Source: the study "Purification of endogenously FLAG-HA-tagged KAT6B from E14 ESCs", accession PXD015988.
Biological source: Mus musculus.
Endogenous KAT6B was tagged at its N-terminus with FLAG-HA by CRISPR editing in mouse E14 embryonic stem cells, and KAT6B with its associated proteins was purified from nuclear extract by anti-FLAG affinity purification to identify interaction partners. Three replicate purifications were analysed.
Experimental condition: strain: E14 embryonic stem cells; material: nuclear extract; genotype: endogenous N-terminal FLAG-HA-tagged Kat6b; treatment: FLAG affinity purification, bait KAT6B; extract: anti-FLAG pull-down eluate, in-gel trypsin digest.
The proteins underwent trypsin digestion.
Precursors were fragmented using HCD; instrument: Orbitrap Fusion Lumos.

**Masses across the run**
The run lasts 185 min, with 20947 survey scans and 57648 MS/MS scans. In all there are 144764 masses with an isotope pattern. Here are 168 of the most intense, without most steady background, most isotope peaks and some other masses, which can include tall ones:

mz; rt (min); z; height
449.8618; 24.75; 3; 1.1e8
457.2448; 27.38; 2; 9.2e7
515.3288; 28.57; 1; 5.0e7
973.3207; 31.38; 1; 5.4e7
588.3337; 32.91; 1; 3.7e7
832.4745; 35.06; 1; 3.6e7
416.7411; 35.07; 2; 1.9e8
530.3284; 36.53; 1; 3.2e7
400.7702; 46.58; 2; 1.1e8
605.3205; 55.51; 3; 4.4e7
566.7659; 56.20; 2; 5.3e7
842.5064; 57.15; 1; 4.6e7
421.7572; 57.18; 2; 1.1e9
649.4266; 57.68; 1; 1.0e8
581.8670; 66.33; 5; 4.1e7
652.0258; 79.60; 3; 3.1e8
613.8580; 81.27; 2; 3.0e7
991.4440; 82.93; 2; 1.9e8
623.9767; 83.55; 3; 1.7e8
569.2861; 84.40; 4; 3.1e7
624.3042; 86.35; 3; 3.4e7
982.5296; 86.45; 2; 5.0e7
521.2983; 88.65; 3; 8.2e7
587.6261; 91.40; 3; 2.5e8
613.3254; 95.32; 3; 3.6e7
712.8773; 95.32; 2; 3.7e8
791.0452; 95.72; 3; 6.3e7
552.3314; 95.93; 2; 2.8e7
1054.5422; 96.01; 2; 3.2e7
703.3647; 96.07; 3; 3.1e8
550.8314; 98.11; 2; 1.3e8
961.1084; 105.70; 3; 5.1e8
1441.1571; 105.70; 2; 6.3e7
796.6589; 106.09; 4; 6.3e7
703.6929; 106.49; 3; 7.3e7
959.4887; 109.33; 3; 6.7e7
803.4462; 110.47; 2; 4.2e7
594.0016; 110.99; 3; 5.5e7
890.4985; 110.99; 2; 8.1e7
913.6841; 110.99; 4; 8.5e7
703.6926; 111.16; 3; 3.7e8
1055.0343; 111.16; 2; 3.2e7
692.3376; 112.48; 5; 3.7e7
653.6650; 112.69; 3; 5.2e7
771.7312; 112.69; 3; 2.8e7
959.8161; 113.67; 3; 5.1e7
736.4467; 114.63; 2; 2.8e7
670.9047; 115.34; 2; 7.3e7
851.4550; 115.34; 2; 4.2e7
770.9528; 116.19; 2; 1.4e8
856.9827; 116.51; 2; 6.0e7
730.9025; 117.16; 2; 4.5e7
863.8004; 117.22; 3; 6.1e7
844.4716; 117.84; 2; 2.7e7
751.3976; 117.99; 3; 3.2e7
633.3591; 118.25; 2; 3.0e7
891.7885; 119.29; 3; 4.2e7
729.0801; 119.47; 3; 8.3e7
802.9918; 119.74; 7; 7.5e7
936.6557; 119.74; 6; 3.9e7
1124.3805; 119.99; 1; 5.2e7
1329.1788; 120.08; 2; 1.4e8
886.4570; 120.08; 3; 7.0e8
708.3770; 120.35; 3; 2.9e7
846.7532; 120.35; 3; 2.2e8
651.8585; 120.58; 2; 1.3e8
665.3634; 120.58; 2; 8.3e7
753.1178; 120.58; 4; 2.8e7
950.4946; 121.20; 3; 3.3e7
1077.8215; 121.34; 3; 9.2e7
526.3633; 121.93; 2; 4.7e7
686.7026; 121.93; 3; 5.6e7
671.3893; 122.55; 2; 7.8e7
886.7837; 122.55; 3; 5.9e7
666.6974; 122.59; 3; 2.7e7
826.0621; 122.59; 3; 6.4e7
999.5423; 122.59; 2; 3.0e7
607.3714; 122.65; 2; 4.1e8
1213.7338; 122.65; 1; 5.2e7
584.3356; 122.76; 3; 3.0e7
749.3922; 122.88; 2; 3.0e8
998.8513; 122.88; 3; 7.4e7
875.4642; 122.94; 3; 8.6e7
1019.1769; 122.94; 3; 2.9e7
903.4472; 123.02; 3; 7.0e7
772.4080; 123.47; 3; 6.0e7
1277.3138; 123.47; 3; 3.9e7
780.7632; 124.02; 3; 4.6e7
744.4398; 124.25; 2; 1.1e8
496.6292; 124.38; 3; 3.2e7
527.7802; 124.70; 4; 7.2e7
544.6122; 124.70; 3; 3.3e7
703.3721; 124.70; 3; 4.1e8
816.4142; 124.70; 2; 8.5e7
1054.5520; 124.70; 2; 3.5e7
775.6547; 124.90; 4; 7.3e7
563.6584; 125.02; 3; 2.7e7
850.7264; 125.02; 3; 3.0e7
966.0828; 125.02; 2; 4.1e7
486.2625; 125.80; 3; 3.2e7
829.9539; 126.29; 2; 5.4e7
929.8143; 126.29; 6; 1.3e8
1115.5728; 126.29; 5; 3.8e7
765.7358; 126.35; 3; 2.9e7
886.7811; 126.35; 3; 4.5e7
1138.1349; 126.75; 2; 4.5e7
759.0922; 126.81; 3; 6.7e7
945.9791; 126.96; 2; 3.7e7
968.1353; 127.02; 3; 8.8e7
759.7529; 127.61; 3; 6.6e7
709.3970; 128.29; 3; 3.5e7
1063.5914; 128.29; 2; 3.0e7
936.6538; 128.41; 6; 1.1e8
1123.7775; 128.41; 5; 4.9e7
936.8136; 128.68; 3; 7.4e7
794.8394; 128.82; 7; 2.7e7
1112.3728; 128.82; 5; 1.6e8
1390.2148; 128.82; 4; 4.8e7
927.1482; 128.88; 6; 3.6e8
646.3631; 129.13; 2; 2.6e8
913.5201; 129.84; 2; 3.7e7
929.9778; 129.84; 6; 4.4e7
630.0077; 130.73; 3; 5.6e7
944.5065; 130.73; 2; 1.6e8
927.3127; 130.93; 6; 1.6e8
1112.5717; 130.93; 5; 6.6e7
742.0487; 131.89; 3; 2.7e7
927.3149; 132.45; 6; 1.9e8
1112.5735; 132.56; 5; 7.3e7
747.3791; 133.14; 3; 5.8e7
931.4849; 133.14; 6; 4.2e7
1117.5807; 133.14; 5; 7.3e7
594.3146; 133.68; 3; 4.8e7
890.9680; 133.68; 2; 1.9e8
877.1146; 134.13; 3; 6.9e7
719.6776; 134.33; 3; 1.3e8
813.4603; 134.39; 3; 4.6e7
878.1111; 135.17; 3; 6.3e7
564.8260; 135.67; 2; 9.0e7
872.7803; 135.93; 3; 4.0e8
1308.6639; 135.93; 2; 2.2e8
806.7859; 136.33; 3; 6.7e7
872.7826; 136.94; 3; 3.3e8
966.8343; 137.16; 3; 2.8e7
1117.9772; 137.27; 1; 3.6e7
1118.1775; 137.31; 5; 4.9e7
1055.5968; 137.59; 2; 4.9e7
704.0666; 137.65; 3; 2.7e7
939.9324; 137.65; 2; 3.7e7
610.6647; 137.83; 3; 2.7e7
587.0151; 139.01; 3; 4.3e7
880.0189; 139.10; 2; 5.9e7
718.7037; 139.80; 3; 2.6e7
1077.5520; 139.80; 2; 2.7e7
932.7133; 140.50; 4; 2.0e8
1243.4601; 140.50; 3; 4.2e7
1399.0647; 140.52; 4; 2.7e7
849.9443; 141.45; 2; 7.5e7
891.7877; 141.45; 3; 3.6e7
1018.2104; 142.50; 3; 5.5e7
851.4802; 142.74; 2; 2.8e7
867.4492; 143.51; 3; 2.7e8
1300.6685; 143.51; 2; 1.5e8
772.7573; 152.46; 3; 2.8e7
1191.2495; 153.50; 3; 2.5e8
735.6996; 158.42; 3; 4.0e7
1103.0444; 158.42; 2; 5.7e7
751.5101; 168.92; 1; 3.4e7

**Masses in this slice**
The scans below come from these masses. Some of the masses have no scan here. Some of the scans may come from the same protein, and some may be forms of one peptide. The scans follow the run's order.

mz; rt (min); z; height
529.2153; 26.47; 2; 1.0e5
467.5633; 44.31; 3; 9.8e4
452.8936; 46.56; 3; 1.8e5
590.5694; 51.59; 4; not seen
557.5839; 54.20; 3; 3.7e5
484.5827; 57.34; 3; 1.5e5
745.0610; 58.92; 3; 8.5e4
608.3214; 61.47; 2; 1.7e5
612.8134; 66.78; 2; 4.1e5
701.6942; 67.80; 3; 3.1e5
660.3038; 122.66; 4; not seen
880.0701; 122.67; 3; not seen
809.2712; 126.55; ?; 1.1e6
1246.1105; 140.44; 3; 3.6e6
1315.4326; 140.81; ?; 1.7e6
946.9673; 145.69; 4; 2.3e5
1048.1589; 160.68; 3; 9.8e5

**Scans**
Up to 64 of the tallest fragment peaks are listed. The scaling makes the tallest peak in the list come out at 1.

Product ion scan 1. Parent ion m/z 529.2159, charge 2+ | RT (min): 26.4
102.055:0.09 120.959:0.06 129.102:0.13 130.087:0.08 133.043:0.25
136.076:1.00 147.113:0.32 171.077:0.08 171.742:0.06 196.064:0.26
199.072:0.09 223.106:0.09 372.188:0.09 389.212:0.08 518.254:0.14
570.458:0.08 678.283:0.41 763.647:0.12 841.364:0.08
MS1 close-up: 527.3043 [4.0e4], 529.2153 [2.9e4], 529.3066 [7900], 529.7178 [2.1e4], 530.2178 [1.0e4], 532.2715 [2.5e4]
Hits:
1) ESYC[Carbamidomethyl]ENQK - 99%
Source protein: Bromodomain-containing protein 1 (Brd1, G5E8P1)
Ion assignments: a1 = 102.055; y1-18 = 129.102; y1-17 = 130.087; C(cam) immonium = 133.043; Y immonium = 136.076; y1 = 147.113; b2-18 = 199.072; y3-17 = 372.188; y3 = 389.212; y4 = 518.254; y5 = 678.283

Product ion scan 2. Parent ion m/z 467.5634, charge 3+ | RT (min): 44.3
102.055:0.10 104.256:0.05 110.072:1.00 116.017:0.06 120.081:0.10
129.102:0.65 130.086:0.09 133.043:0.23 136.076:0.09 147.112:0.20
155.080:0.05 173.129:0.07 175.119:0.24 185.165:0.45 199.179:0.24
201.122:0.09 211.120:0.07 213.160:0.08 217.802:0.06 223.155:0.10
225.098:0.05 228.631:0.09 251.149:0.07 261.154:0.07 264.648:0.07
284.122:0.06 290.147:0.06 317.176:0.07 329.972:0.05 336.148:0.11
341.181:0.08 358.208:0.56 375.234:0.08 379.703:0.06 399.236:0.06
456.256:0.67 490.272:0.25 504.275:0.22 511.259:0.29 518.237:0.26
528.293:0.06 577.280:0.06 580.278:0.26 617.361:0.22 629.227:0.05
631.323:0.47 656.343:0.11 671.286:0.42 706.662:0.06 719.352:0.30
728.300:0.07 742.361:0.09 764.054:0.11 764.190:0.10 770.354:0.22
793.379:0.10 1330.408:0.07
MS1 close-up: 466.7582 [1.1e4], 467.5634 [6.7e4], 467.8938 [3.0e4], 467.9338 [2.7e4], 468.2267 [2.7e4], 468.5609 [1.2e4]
Hits:
1) ARPADC[Carbamidomethyl]VLC[Carbamidomethyl]PNK - 99%
Source protein: Bromodomain-containing protein 1 (Brd1, G5E8P1)
Ion assignments: y1-18 = 129.102; y1-17 = 130.086; C(cam) immonium = 133.043; y1 = 147.112; b2-17 = 211.120; y2 = 261.154; internal-PAD = 284.122; b6^2 = 336.148; y3-17 = 341.181; y3 = 358.208; b5 = 511.259; y4 = 518.237; y5 = 631.323; b6 = 671.286; a7 = 742.361; b7 = 770.354

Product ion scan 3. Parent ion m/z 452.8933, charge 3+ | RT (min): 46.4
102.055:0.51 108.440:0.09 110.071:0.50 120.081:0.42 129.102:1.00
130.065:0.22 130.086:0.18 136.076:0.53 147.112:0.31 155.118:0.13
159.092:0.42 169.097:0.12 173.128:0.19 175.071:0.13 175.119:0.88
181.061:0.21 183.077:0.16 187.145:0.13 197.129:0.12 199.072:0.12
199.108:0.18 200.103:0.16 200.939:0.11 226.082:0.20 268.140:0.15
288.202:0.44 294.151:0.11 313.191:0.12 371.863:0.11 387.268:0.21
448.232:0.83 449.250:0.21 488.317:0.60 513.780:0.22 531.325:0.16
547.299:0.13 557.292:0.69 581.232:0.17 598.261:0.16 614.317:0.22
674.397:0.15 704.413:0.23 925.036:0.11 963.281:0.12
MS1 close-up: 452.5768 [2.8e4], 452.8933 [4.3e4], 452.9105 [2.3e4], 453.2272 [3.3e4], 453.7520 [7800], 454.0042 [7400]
Hits:
1) ENSERPPVC[Carbamidomethyl]LR - 99%
Source protein: Bromodomain-containing protein 1 (Brd1, G5E8P1)
Ion assignments: a1 = 102.055; y1 = 175.119; b2-18 = 226.082; y2 = 288.202; y9^3 = 371.863; y3 = 448.232; y7^2 = 449.250; y8^2 = 513.780; y4 = 547.299; y9^2 = 557.292; b5-18 = 598.261; y10^2 = 614.317

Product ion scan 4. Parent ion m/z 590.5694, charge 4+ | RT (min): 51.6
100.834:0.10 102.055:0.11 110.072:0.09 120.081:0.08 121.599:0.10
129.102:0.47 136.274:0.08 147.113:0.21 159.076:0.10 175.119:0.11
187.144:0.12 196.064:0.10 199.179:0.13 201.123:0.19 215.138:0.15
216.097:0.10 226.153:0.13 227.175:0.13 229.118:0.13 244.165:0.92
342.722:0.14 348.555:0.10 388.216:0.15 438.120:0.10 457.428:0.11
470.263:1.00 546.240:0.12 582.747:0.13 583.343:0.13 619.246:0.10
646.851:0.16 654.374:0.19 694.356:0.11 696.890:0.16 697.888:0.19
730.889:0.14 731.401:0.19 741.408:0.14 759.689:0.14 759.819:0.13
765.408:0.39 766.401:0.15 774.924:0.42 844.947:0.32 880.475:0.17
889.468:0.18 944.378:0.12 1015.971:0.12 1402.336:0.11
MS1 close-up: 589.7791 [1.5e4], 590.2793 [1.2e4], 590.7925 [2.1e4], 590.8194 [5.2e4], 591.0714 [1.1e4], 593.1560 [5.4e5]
Hits:
1) KKNEVLPSTHGTPASASALPEPK - 90%
Source protein: Bromodomain-containing protein 1 (Brd1, G5E8P1)
Ion assignments: E immonium = 102.055; H immonium = 110.072; b2^2 = 129.102; y1 = 147.113; internal-GT = 159.076; internal-EV-28 = 201.123; y2-18 = 226.153; internal-EV = 229.118; y2 = 244.165; y4 = 470.263; y5 = 583.343; b12^2 = 646.851; y6 = 654.374; b14^2 = 730.889; y7 = 741.408; b15-18^2 = 765.408

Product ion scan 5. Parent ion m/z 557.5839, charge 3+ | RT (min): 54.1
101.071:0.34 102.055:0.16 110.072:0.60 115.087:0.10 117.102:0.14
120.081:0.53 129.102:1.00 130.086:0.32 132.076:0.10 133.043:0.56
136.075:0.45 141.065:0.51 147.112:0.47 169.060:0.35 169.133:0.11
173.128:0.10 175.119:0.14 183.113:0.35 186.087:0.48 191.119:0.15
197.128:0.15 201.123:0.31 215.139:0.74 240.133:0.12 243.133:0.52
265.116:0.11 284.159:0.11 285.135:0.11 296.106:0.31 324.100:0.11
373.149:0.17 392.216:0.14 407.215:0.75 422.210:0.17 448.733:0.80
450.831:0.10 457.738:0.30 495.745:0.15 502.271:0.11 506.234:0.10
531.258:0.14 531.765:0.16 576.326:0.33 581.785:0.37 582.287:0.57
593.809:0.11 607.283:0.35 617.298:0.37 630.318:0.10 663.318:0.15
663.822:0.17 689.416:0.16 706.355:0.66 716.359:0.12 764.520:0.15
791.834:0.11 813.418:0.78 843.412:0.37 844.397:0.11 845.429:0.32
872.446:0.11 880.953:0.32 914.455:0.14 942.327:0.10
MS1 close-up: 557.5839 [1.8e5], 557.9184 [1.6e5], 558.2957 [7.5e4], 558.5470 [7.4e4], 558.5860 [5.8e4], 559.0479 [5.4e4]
Hits:
1) ANC[Carbamidomethyl]YTAFHVTC[Carbamidomethyl]AQK - 99%
Source protein: Bromodomain-containing protein 1 (Brd1, G5E8P1)
Ion assignments: Q immonium = 101.071; H immonium = 110.072; F immonium = 120.081; y1-18 = 129.102; y1-17 = 130.086; C(cam) immonium = 133.043; Y immonium = 136.075; y1 = 147.112; b2-17 = 169.060; b2 = 186.087; y7^2 = 422.210; y8^2 = 495.745; y4 = 506.234; y9^2 = 531.258; y10^2 = 581.785; y5 = 607.283; y11^2 = 663.318; y11^2 M+1 = 663.822; y6 = 706.355; y13-17^2 = 791.834; y7 = 843.412

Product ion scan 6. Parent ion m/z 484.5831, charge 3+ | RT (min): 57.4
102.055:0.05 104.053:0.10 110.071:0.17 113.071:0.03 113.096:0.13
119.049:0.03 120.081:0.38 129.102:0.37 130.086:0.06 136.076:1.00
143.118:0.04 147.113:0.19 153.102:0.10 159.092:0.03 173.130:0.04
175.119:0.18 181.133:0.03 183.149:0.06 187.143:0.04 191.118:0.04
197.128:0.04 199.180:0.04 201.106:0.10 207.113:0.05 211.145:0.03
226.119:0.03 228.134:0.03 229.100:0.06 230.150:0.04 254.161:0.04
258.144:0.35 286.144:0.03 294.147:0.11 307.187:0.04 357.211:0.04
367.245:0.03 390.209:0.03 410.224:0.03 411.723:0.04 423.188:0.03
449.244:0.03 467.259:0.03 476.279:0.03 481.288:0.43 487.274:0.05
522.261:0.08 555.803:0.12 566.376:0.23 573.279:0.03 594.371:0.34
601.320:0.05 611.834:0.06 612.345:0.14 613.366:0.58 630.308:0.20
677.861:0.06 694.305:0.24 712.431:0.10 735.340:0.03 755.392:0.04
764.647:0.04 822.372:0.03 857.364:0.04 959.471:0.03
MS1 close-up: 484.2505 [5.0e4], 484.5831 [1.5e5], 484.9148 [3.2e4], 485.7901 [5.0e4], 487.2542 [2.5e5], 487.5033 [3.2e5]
Hits:
1) RPLNIYGDVEM[Oxidation]K selected as M+1 - 99%
Source protein: Bromodomain-containing protein 1 (Brd1, G5E8P1)
Ion assignments: E immonium = 102.055; M immonium = 104.053; y1-18 = 129.102; y1-17 = 130.086; Y immonium = 136.076; y1 = 147.113; b3-18^2 = 175.119; y2-64 = 230.150; b2 = 254.161; y2 = 294.147; b3 = 367.245; y3 = 423.188; b4 = 481.288; y4 = 522.261; a5 = 566.376; b5 = 594.371; y6-64 = 630.308; y6 = 694.305; y7 = 857.364

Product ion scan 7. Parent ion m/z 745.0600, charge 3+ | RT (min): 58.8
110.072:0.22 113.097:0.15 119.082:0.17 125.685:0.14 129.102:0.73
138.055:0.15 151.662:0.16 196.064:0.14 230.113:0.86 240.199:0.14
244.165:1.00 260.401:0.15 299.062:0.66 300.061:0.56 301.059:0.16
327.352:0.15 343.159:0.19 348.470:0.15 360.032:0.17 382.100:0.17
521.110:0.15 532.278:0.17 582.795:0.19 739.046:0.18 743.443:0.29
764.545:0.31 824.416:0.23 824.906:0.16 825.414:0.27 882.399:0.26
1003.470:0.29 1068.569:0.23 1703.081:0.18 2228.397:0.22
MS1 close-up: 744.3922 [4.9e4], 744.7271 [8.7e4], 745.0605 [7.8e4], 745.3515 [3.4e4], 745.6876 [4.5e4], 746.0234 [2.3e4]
Hits:
1) KNEVLPSTHGTPASASALPEPK selected as M+2 - 60%
2) anything else - 40%
Source protein: Bromodomain-containing protein 1 (Brd1, G5E8P1), if the peptide is right
Ion assignments: H immonium = 110.072; y1-18 = 129.102; internal-ASA = 230.113; y2 = 244.165; internal-NEV = 343.159; b10^2 = 532.278; b11^2 = 582.795; y17^2 = 824.416; b17^2 = 824.906; b17^2 M+1 = 825.414

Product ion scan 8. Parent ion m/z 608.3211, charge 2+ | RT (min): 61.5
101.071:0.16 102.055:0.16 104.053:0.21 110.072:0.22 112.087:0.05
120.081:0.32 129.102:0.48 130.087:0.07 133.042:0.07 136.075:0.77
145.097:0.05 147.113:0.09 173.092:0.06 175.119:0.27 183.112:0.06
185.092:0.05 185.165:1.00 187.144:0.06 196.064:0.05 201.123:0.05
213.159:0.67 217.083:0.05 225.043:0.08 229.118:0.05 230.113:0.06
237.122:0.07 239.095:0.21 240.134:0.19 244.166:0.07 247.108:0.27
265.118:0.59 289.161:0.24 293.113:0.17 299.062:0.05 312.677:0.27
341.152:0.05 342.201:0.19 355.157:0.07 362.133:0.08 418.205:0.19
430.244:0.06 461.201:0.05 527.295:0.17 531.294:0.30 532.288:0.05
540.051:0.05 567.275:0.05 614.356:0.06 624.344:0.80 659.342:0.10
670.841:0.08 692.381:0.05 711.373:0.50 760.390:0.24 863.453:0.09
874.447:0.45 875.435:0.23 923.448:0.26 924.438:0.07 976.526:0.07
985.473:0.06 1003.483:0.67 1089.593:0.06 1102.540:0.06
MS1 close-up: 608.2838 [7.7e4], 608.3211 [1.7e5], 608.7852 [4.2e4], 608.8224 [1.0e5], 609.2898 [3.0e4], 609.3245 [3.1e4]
Hits:
1) IVEYSPPSAPR - 99%
Source protein: Bromodomain-containing protein 1 (Brd1, G5E8P1)
Ion assignments: E immonium = 102.055; R-17 immonium = 112.087; Y immonium = 136.075; y1 = 175.119; internal-SP = 185.092; a2 = 185.165; internal-VE-28 = 201.123; b2 = 213.159; internal-VE = 229.118; y6^2 = 312.677; b3 = 342.201; y4 = 430.244; y5 = 527.295; y6 = 624.344; y7 = 711.373; y8 = 874.447; y9-18 = 985.473; y9 = 1003.483; y10 = 1102.540
Apparently also in the isolation window: EYYTQLEGGR (2+, m/z 608.28): y3 = 289.161; b2 = 293.113; y4 = 418.205; y6 = 659.342; y7 = 760.390

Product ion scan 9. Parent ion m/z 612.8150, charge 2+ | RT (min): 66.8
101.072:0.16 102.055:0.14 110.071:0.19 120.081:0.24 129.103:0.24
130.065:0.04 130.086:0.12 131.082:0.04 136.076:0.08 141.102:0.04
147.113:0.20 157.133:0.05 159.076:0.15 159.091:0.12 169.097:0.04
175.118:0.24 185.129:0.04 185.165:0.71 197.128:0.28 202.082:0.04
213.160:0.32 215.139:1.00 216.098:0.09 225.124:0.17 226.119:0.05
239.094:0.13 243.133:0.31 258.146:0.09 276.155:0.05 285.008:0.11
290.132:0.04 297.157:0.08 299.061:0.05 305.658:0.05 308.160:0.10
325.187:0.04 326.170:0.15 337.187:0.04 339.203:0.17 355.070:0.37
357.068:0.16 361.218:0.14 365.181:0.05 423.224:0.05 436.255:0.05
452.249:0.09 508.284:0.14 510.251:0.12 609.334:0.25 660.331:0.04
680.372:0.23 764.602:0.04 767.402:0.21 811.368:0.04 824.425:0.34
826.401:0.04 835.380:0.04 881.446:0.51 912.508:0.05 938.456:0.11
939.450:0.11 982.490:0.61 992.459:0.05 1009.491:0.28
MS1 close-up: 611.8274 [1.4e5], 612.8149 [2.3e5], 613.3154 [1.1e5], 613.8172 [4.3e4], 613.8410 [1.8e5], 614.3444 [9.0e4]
Hits:
1) ELTGGSATFSVR - 99%
Source protein: Bromodomain-containing protein 1 (Brd1, G5E8P1)
Ion assignments: a1 = 102.055; F immonium = 120.081; internal-TG-28 = 131.082; internal-TG = 159.076; y1 = 175.118; internal-GGS = 202.082; a2 = 215.139; internal-TGG = 216.098; b2-18 = 225.124; b2 = 243.133; b3-18 = 326.170; y3 = 361.218; y4 = 508.284; y5 = 609.334; y6 = 680.372; y7 = 767.402; y8 = 824.425; y9 = 881.446; y10 = 982.490
Apparently also in the isolation window: VLANNSLSFEK (2+, m/z 611.33): y1 = 147.113; b2 = 213.160; y2 = 276.155; y3 = 423.224; y4 = 510.251; y8 = 938.456; y9 = 1009.491

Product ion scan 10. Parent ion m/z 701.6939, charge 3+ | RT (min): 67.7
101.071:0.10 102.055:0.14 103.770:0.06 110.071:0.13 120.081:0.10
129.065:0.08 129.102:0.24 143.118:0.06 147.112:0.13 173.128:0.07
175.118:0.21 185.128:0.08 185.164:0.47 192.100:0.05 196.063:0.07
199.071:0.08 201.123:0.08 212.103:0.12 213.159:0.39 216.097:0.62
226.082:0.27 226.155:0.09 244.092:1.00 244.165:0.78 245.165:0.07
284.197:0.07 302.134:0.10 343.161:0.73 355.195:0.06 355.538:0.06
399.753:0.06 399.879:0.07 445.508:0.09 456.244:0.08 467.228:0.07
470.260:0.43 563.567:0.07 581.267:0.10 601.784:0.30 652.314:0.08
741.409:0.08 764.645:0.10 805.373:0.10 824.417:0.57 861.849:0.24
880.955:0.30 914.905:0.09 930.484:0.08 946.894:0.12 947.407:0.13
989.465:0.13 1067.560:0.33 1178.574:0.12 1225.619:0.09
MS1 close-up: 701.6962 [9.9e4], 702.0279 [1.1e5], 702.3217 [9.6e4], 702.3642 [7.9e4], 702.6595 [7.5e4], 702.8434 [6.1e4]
Relative to scan 4, this peptide measures about 256.19 Da lighter. Recurring here: that scan's y1, y2, y4 and y7.
Hits:
1) NEVLPSTHGTPASASALPEPK - 90%
Source protein: Bromodomain-containing protein 1 (Brd1, G5E8P1)
Ion assignments: E immonium = 102.055; H immonium = 110.071; y1-18 = 129.102; y1 = 147.112; internal-AL = 185.128; internal-VL-28 = 185.164; internal-VL = 213.159; a2 = 216.097; b2-18 = 226.082; y2-18 = 226.155; b2 = 244.092; y2 = 244.165; b3 = 343.161; y3-18 = 355.195; b4 = 456.244; y4 = 470.260; internal-PSTHGT = 581.267; y7 = 741.409; y17^2 = 824.417; y18^2 = 880.955; y19^2 = 930.484; y11 = 1067.560; y13 = 1225.619

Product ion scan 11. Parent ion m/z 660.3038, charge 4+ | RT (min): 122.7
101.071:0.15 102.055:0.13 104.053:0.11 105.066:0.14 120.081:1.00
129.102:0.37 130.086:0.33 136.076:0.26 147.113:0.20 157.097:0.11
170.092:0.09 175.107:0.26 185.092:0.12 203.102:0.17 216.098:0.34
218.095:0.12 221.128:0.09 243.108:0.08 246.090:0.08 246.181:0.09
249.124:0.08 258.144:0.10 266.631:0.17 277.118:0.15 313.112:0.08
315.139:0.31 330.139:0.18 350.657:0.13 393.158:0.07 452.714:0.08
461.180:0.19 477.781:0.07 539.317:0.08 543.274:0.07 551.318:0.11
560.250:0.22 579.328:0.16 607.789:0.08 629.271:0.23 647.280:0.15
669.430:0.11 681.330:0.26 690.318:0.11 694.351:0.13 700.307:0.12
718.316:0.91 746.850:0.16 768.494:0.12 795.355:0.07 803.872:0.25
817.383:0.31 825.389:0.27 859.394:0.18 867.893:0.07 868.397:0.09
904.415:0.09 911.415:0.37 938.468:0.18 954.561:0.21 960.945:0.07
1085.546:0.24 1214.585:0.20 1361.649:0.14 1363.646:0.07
Hits:
1) KGDC[Carbamidomethyl]VSAVSQNMFEFLMDRFEK - 99%
Source protein: Bromodomain-containing protein 1 (Brd1, G5E8P1)
Ion assignments: Q immonium = 101.071; E immonium = 102.055; M immonium = 104.053; F immonium = 120.081; y1-18 = 129.102; y1-17 = 130.086; y1 = 147.113; internal-SQ = 216.098; internal-NM-28 = 218.095; internal-QN = 243.108; internal-NM = 246.090; internal-FE-28 = 249.124; y2-18 = 258.144; internal-FE = 277.118; b6-18^2 = 315.139; internal-SQN = 330.139; b7-18^2 = 350.657; internal-NMF = 393.158; b9^2 = 452.714; b4 = 461.180; y8^2 = 543.274; b5 = 560.250; y4 = 579.328; y9^2 = 607.789; b6-18 = 629.271; b6 = 647.280; y10^2 = 681.330; a7 = 690.318; y5 = 694.351; b7-18 = 700.307; b7 = 718.316; y11^2 = 746.850; y12-17^2 = 795.355; y12^2 = 803.872; b8 = 817.383; y6 = 825.389; y13-17^2 = 859.394; y13^2 = 867.893; y13^2 M+1 = 868.397; b9 = 904.415; y14^2 = 911.415; y7 = 938.468; y15^2 = 960.945; y8 = 1085.546; y9 = 1214.585; y10 = 1361.649

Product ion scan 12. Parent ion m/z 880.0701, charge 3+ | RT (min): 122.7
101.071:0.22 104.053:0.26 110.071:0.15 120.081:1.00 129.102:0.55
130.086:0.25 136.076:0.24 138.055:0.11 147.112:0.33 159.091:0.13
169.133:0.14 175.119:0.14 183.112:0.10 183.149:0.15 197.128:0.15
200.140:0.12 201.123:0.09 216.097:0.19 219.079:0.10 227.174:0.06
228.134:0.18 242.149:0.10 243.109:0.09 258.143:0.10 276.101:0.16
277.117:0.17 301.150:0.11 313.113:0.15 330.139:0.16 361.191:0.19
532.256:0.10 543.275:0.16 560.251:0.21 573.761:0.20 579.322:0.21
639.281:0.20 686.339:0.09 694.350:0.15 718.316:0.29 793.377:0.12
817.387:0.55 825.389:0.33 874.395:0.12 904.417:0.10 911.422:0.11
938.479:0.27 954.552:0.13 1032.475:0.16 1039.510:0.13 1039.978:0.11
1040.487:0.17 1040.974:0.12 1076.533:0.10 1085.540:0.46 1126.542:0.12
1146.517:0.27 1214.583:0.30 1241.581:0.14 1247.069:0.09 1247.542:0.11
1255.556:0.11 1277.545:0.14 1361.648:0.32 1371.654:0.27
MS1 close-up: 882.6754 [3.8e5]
The same neutral mass as scan 11, in a different charge state and at about the same time. Recurring here: scan 11's y5, y6, y7, y8, y8^2, y9, y10 and y14^2.
Hits:
1) KGDC[Carbamidomethyl]VSAVSQNMFEFLMDRFEK - 99%
Source protein: Bromodomain-containing protein 1 (Brd1, G5E8P1)
Ion assignments: Q immonium = 101.071; M immonium = 104.053; F immonium = 120.081; y1-18 = 129.102; y1-17 = 130.086; y1 = 147.112; internal-SQ = 216.097; internal-QN = 243.109; y2-18 = 258.143; internal-FE = 277.117; b3 = 301.150; internal-SQN = 330.139; a5 = 532.256; y8^2 = 543.275; b5 = 560.251; b11^2 = 573.761; y4 = 579.322; b12^2 = 639.281; y5 = 694.350; b7 = 718.316; b8 = 817.387; y6 = 825.389; p-17^3 = 874.395; b9 = 904.417; y14^2 = 911.422; y7 = 938.479; b10 = 1032.475; y17^2 = 1039.978; y17^2 M+1 = 1040.487; y8 = 1085.540; b11 = 1146.517; y9 = 1214.583; y21^2 = 1255.556; y10 = 1361.648

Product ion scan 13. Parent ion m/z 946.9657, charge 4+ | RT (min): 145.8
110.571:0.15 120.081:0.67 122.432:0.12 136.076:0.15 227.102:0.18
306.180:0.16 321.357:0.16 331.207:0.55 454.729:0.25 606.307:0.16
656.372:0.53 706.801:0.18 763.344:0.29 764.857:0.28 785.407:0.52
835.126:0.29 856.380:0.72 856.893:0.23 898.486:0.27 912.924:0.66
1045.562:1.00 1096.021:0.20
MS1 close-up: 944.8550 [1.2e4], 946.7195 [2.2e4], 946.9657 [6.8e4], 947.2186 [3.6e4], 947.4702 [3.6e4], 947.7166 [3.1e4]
Hits:
1) TDDDRWGHVVC[Carbamidomethyl]ALWIPEVGFAN[Deamidated]TVFIEPIDGVR - 45%
2) TDDDRWGHVVC[Carbamidomethyl]ALWIPEVGFANTVFIEPIDGVR selected as M+1 - 45%
Source protein: Bromodomain-containing protein 1 (Brd1, G5E8P1)
Ion assignments, taking the likeliest candidate: F immonium = 120.081; internal-PE = 227.102; y3 = 331.207; y6 = 656.372; b12^2 = 706.801; b13^2 = 763.344; y7 = 785.407; b14^2 = 856.380; y8 = 898.486; b15^2 = 912.924; y9 = 1045.562

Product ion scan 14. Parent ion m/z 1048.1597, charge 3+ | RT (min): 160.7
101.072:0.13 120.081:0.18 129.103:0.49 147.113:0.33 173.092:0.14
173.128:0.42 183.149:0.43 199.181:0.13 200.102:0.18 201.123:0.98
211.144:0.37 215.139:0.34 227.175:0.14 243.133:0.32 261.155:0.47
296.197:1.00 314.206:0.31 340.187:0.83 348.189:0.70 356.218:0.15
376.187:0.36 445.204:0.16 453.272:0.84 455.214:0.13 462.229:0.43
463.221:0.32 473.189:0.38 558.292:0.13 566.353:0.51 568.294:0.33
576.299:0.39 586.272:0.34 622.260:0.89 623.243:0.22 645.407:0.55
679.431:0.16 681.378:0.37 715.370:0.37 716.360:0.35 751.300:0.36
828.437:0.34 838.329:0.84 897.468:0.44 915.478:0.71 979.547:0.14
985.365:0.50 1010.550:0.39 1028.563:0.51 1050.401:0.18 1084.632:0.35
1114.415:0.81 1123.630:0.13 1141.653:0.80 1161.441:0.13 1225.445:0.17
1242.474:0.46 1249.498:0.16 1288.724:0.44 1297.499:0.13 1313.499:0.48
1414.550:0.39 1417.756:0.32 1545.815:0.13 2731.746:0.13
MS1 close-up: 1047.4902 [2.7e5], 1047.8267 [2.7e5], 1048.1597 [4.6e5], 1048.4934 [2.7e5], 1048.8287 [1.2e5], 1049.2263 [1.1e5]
Hits:
1) ISIFDPLEIILEDDLTAQEM[Oxidation]SEC[Carbamidomethyl]NSNK selected as M+2 - 99%
Source protein: Bromodomain-containing protein 1 (Brd1, G5E8P1)
Ion assignments: Q immonium = 101.072; F immonium = 120.081; y1-18 = 129.103; y1 = 147.113; internal-TA = 173.092; a2 = 173.128; internal-PL-28 = 183.149; internal-II-28 = 199.181; internal-AQ = 200.102; b2 = 201.123; internal-PL = 211.144; internal-LT = 215.139; internal-II = 227.175; internal-LE = 243.133; y2 = 261.155; b3-18 = 296.197; b3 = 314.206; internal-PLE = 340.187; y3 = 348.189; internal-LEI = 356.218; internal-IFD = 376.187; y4-17 = 445.204; internal-PLEI = 453.272; internal-DPLE = 455.214; y4 = 462.229; internal-LEDD = 473.189; b5-18 = 558.292; internal-PLEII = 566.353; b5 = 576.299; y5 = 622.260; y6 = 751.300; y7 = 838.329; b8-18 = 897.468; b8 = 915.478; y8 = 985.365; b9-18 = 1010.550; b9 = 1028.563; y9 = 1114.415; b10-18 = 1123.630; b10 = 1141.653; y10-17 = 1225.445; y10 = 1242.474; y11 = 1313.499; y12 = 1414.550

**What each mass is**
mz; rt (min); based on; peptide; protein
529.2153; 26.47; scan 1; ESYC[Carbamidomethyl]ENQK; Brd1
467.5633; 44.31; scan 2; ARPADC[Carbamidomethyl]VLC[Carbamidomethyl]PNK; Brd1
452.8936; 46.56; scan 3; ENSERPPVC[Carbamidomethyl]LR; Brd1
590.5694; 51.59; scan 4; KKNEVLPSTHGTPASASALPEPK; Brd1
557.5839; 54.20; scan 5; ANC[Carbamidomethyl]YTAFHVTC[Carbamidomethyl]AQK; Brd1
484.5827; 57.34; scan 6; RPLNIYGDVEM[Oxidation]K selected as M+1; Brd1
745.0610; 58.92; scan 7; KNEVLPSTHGTPASASALPEPK selected as M+2 (uncertain); Brd1, if the peptide is right
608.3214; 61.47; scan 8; IVEYSPPSAPR; Brd1
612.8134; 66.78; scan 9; ELTGGSATFSVR; Brd1
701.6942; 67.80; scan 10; NEVLPSTHGTPASASALPEPK; Brd1
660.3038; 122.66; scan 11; KGDC[Carbamidomethyl]VSAVSQNMFEFLMDRFEK; Brd1
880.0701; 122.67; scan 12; KGDC[Carbamidomethyl]VSAVSQNMFEFLMDRFEK; Brd1
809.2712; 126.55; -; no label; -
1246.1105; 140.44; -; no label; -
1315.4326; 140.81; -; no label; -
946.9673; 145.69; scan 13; TDDDRWGHVVC[Carbamidomethyl]ALWIPEVGFAN[Deamidated]TVFIEPIDGVR (uncertain); Brd1
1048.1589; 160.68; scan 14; ISIFDPLEIILEDDLTAQEM[Oxidation]SEC[Carbamidomethyl]NSNK selected as M+2; Brd1

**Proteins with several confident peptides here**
- Scans 1, 2, 3, 4, 5, 6, 8, 9, 10, 11, 12, 13 and 14: 12 peptides of Bromodomain-containing protein 1 (Brd1, G5E8P1). These scans cover residues 51-88, 99-121, 124-134, 174-203, 266-277, 284-316, 344-357, 369-380 and 396-407 of its 1058 residues. Scan 7 may belong here too.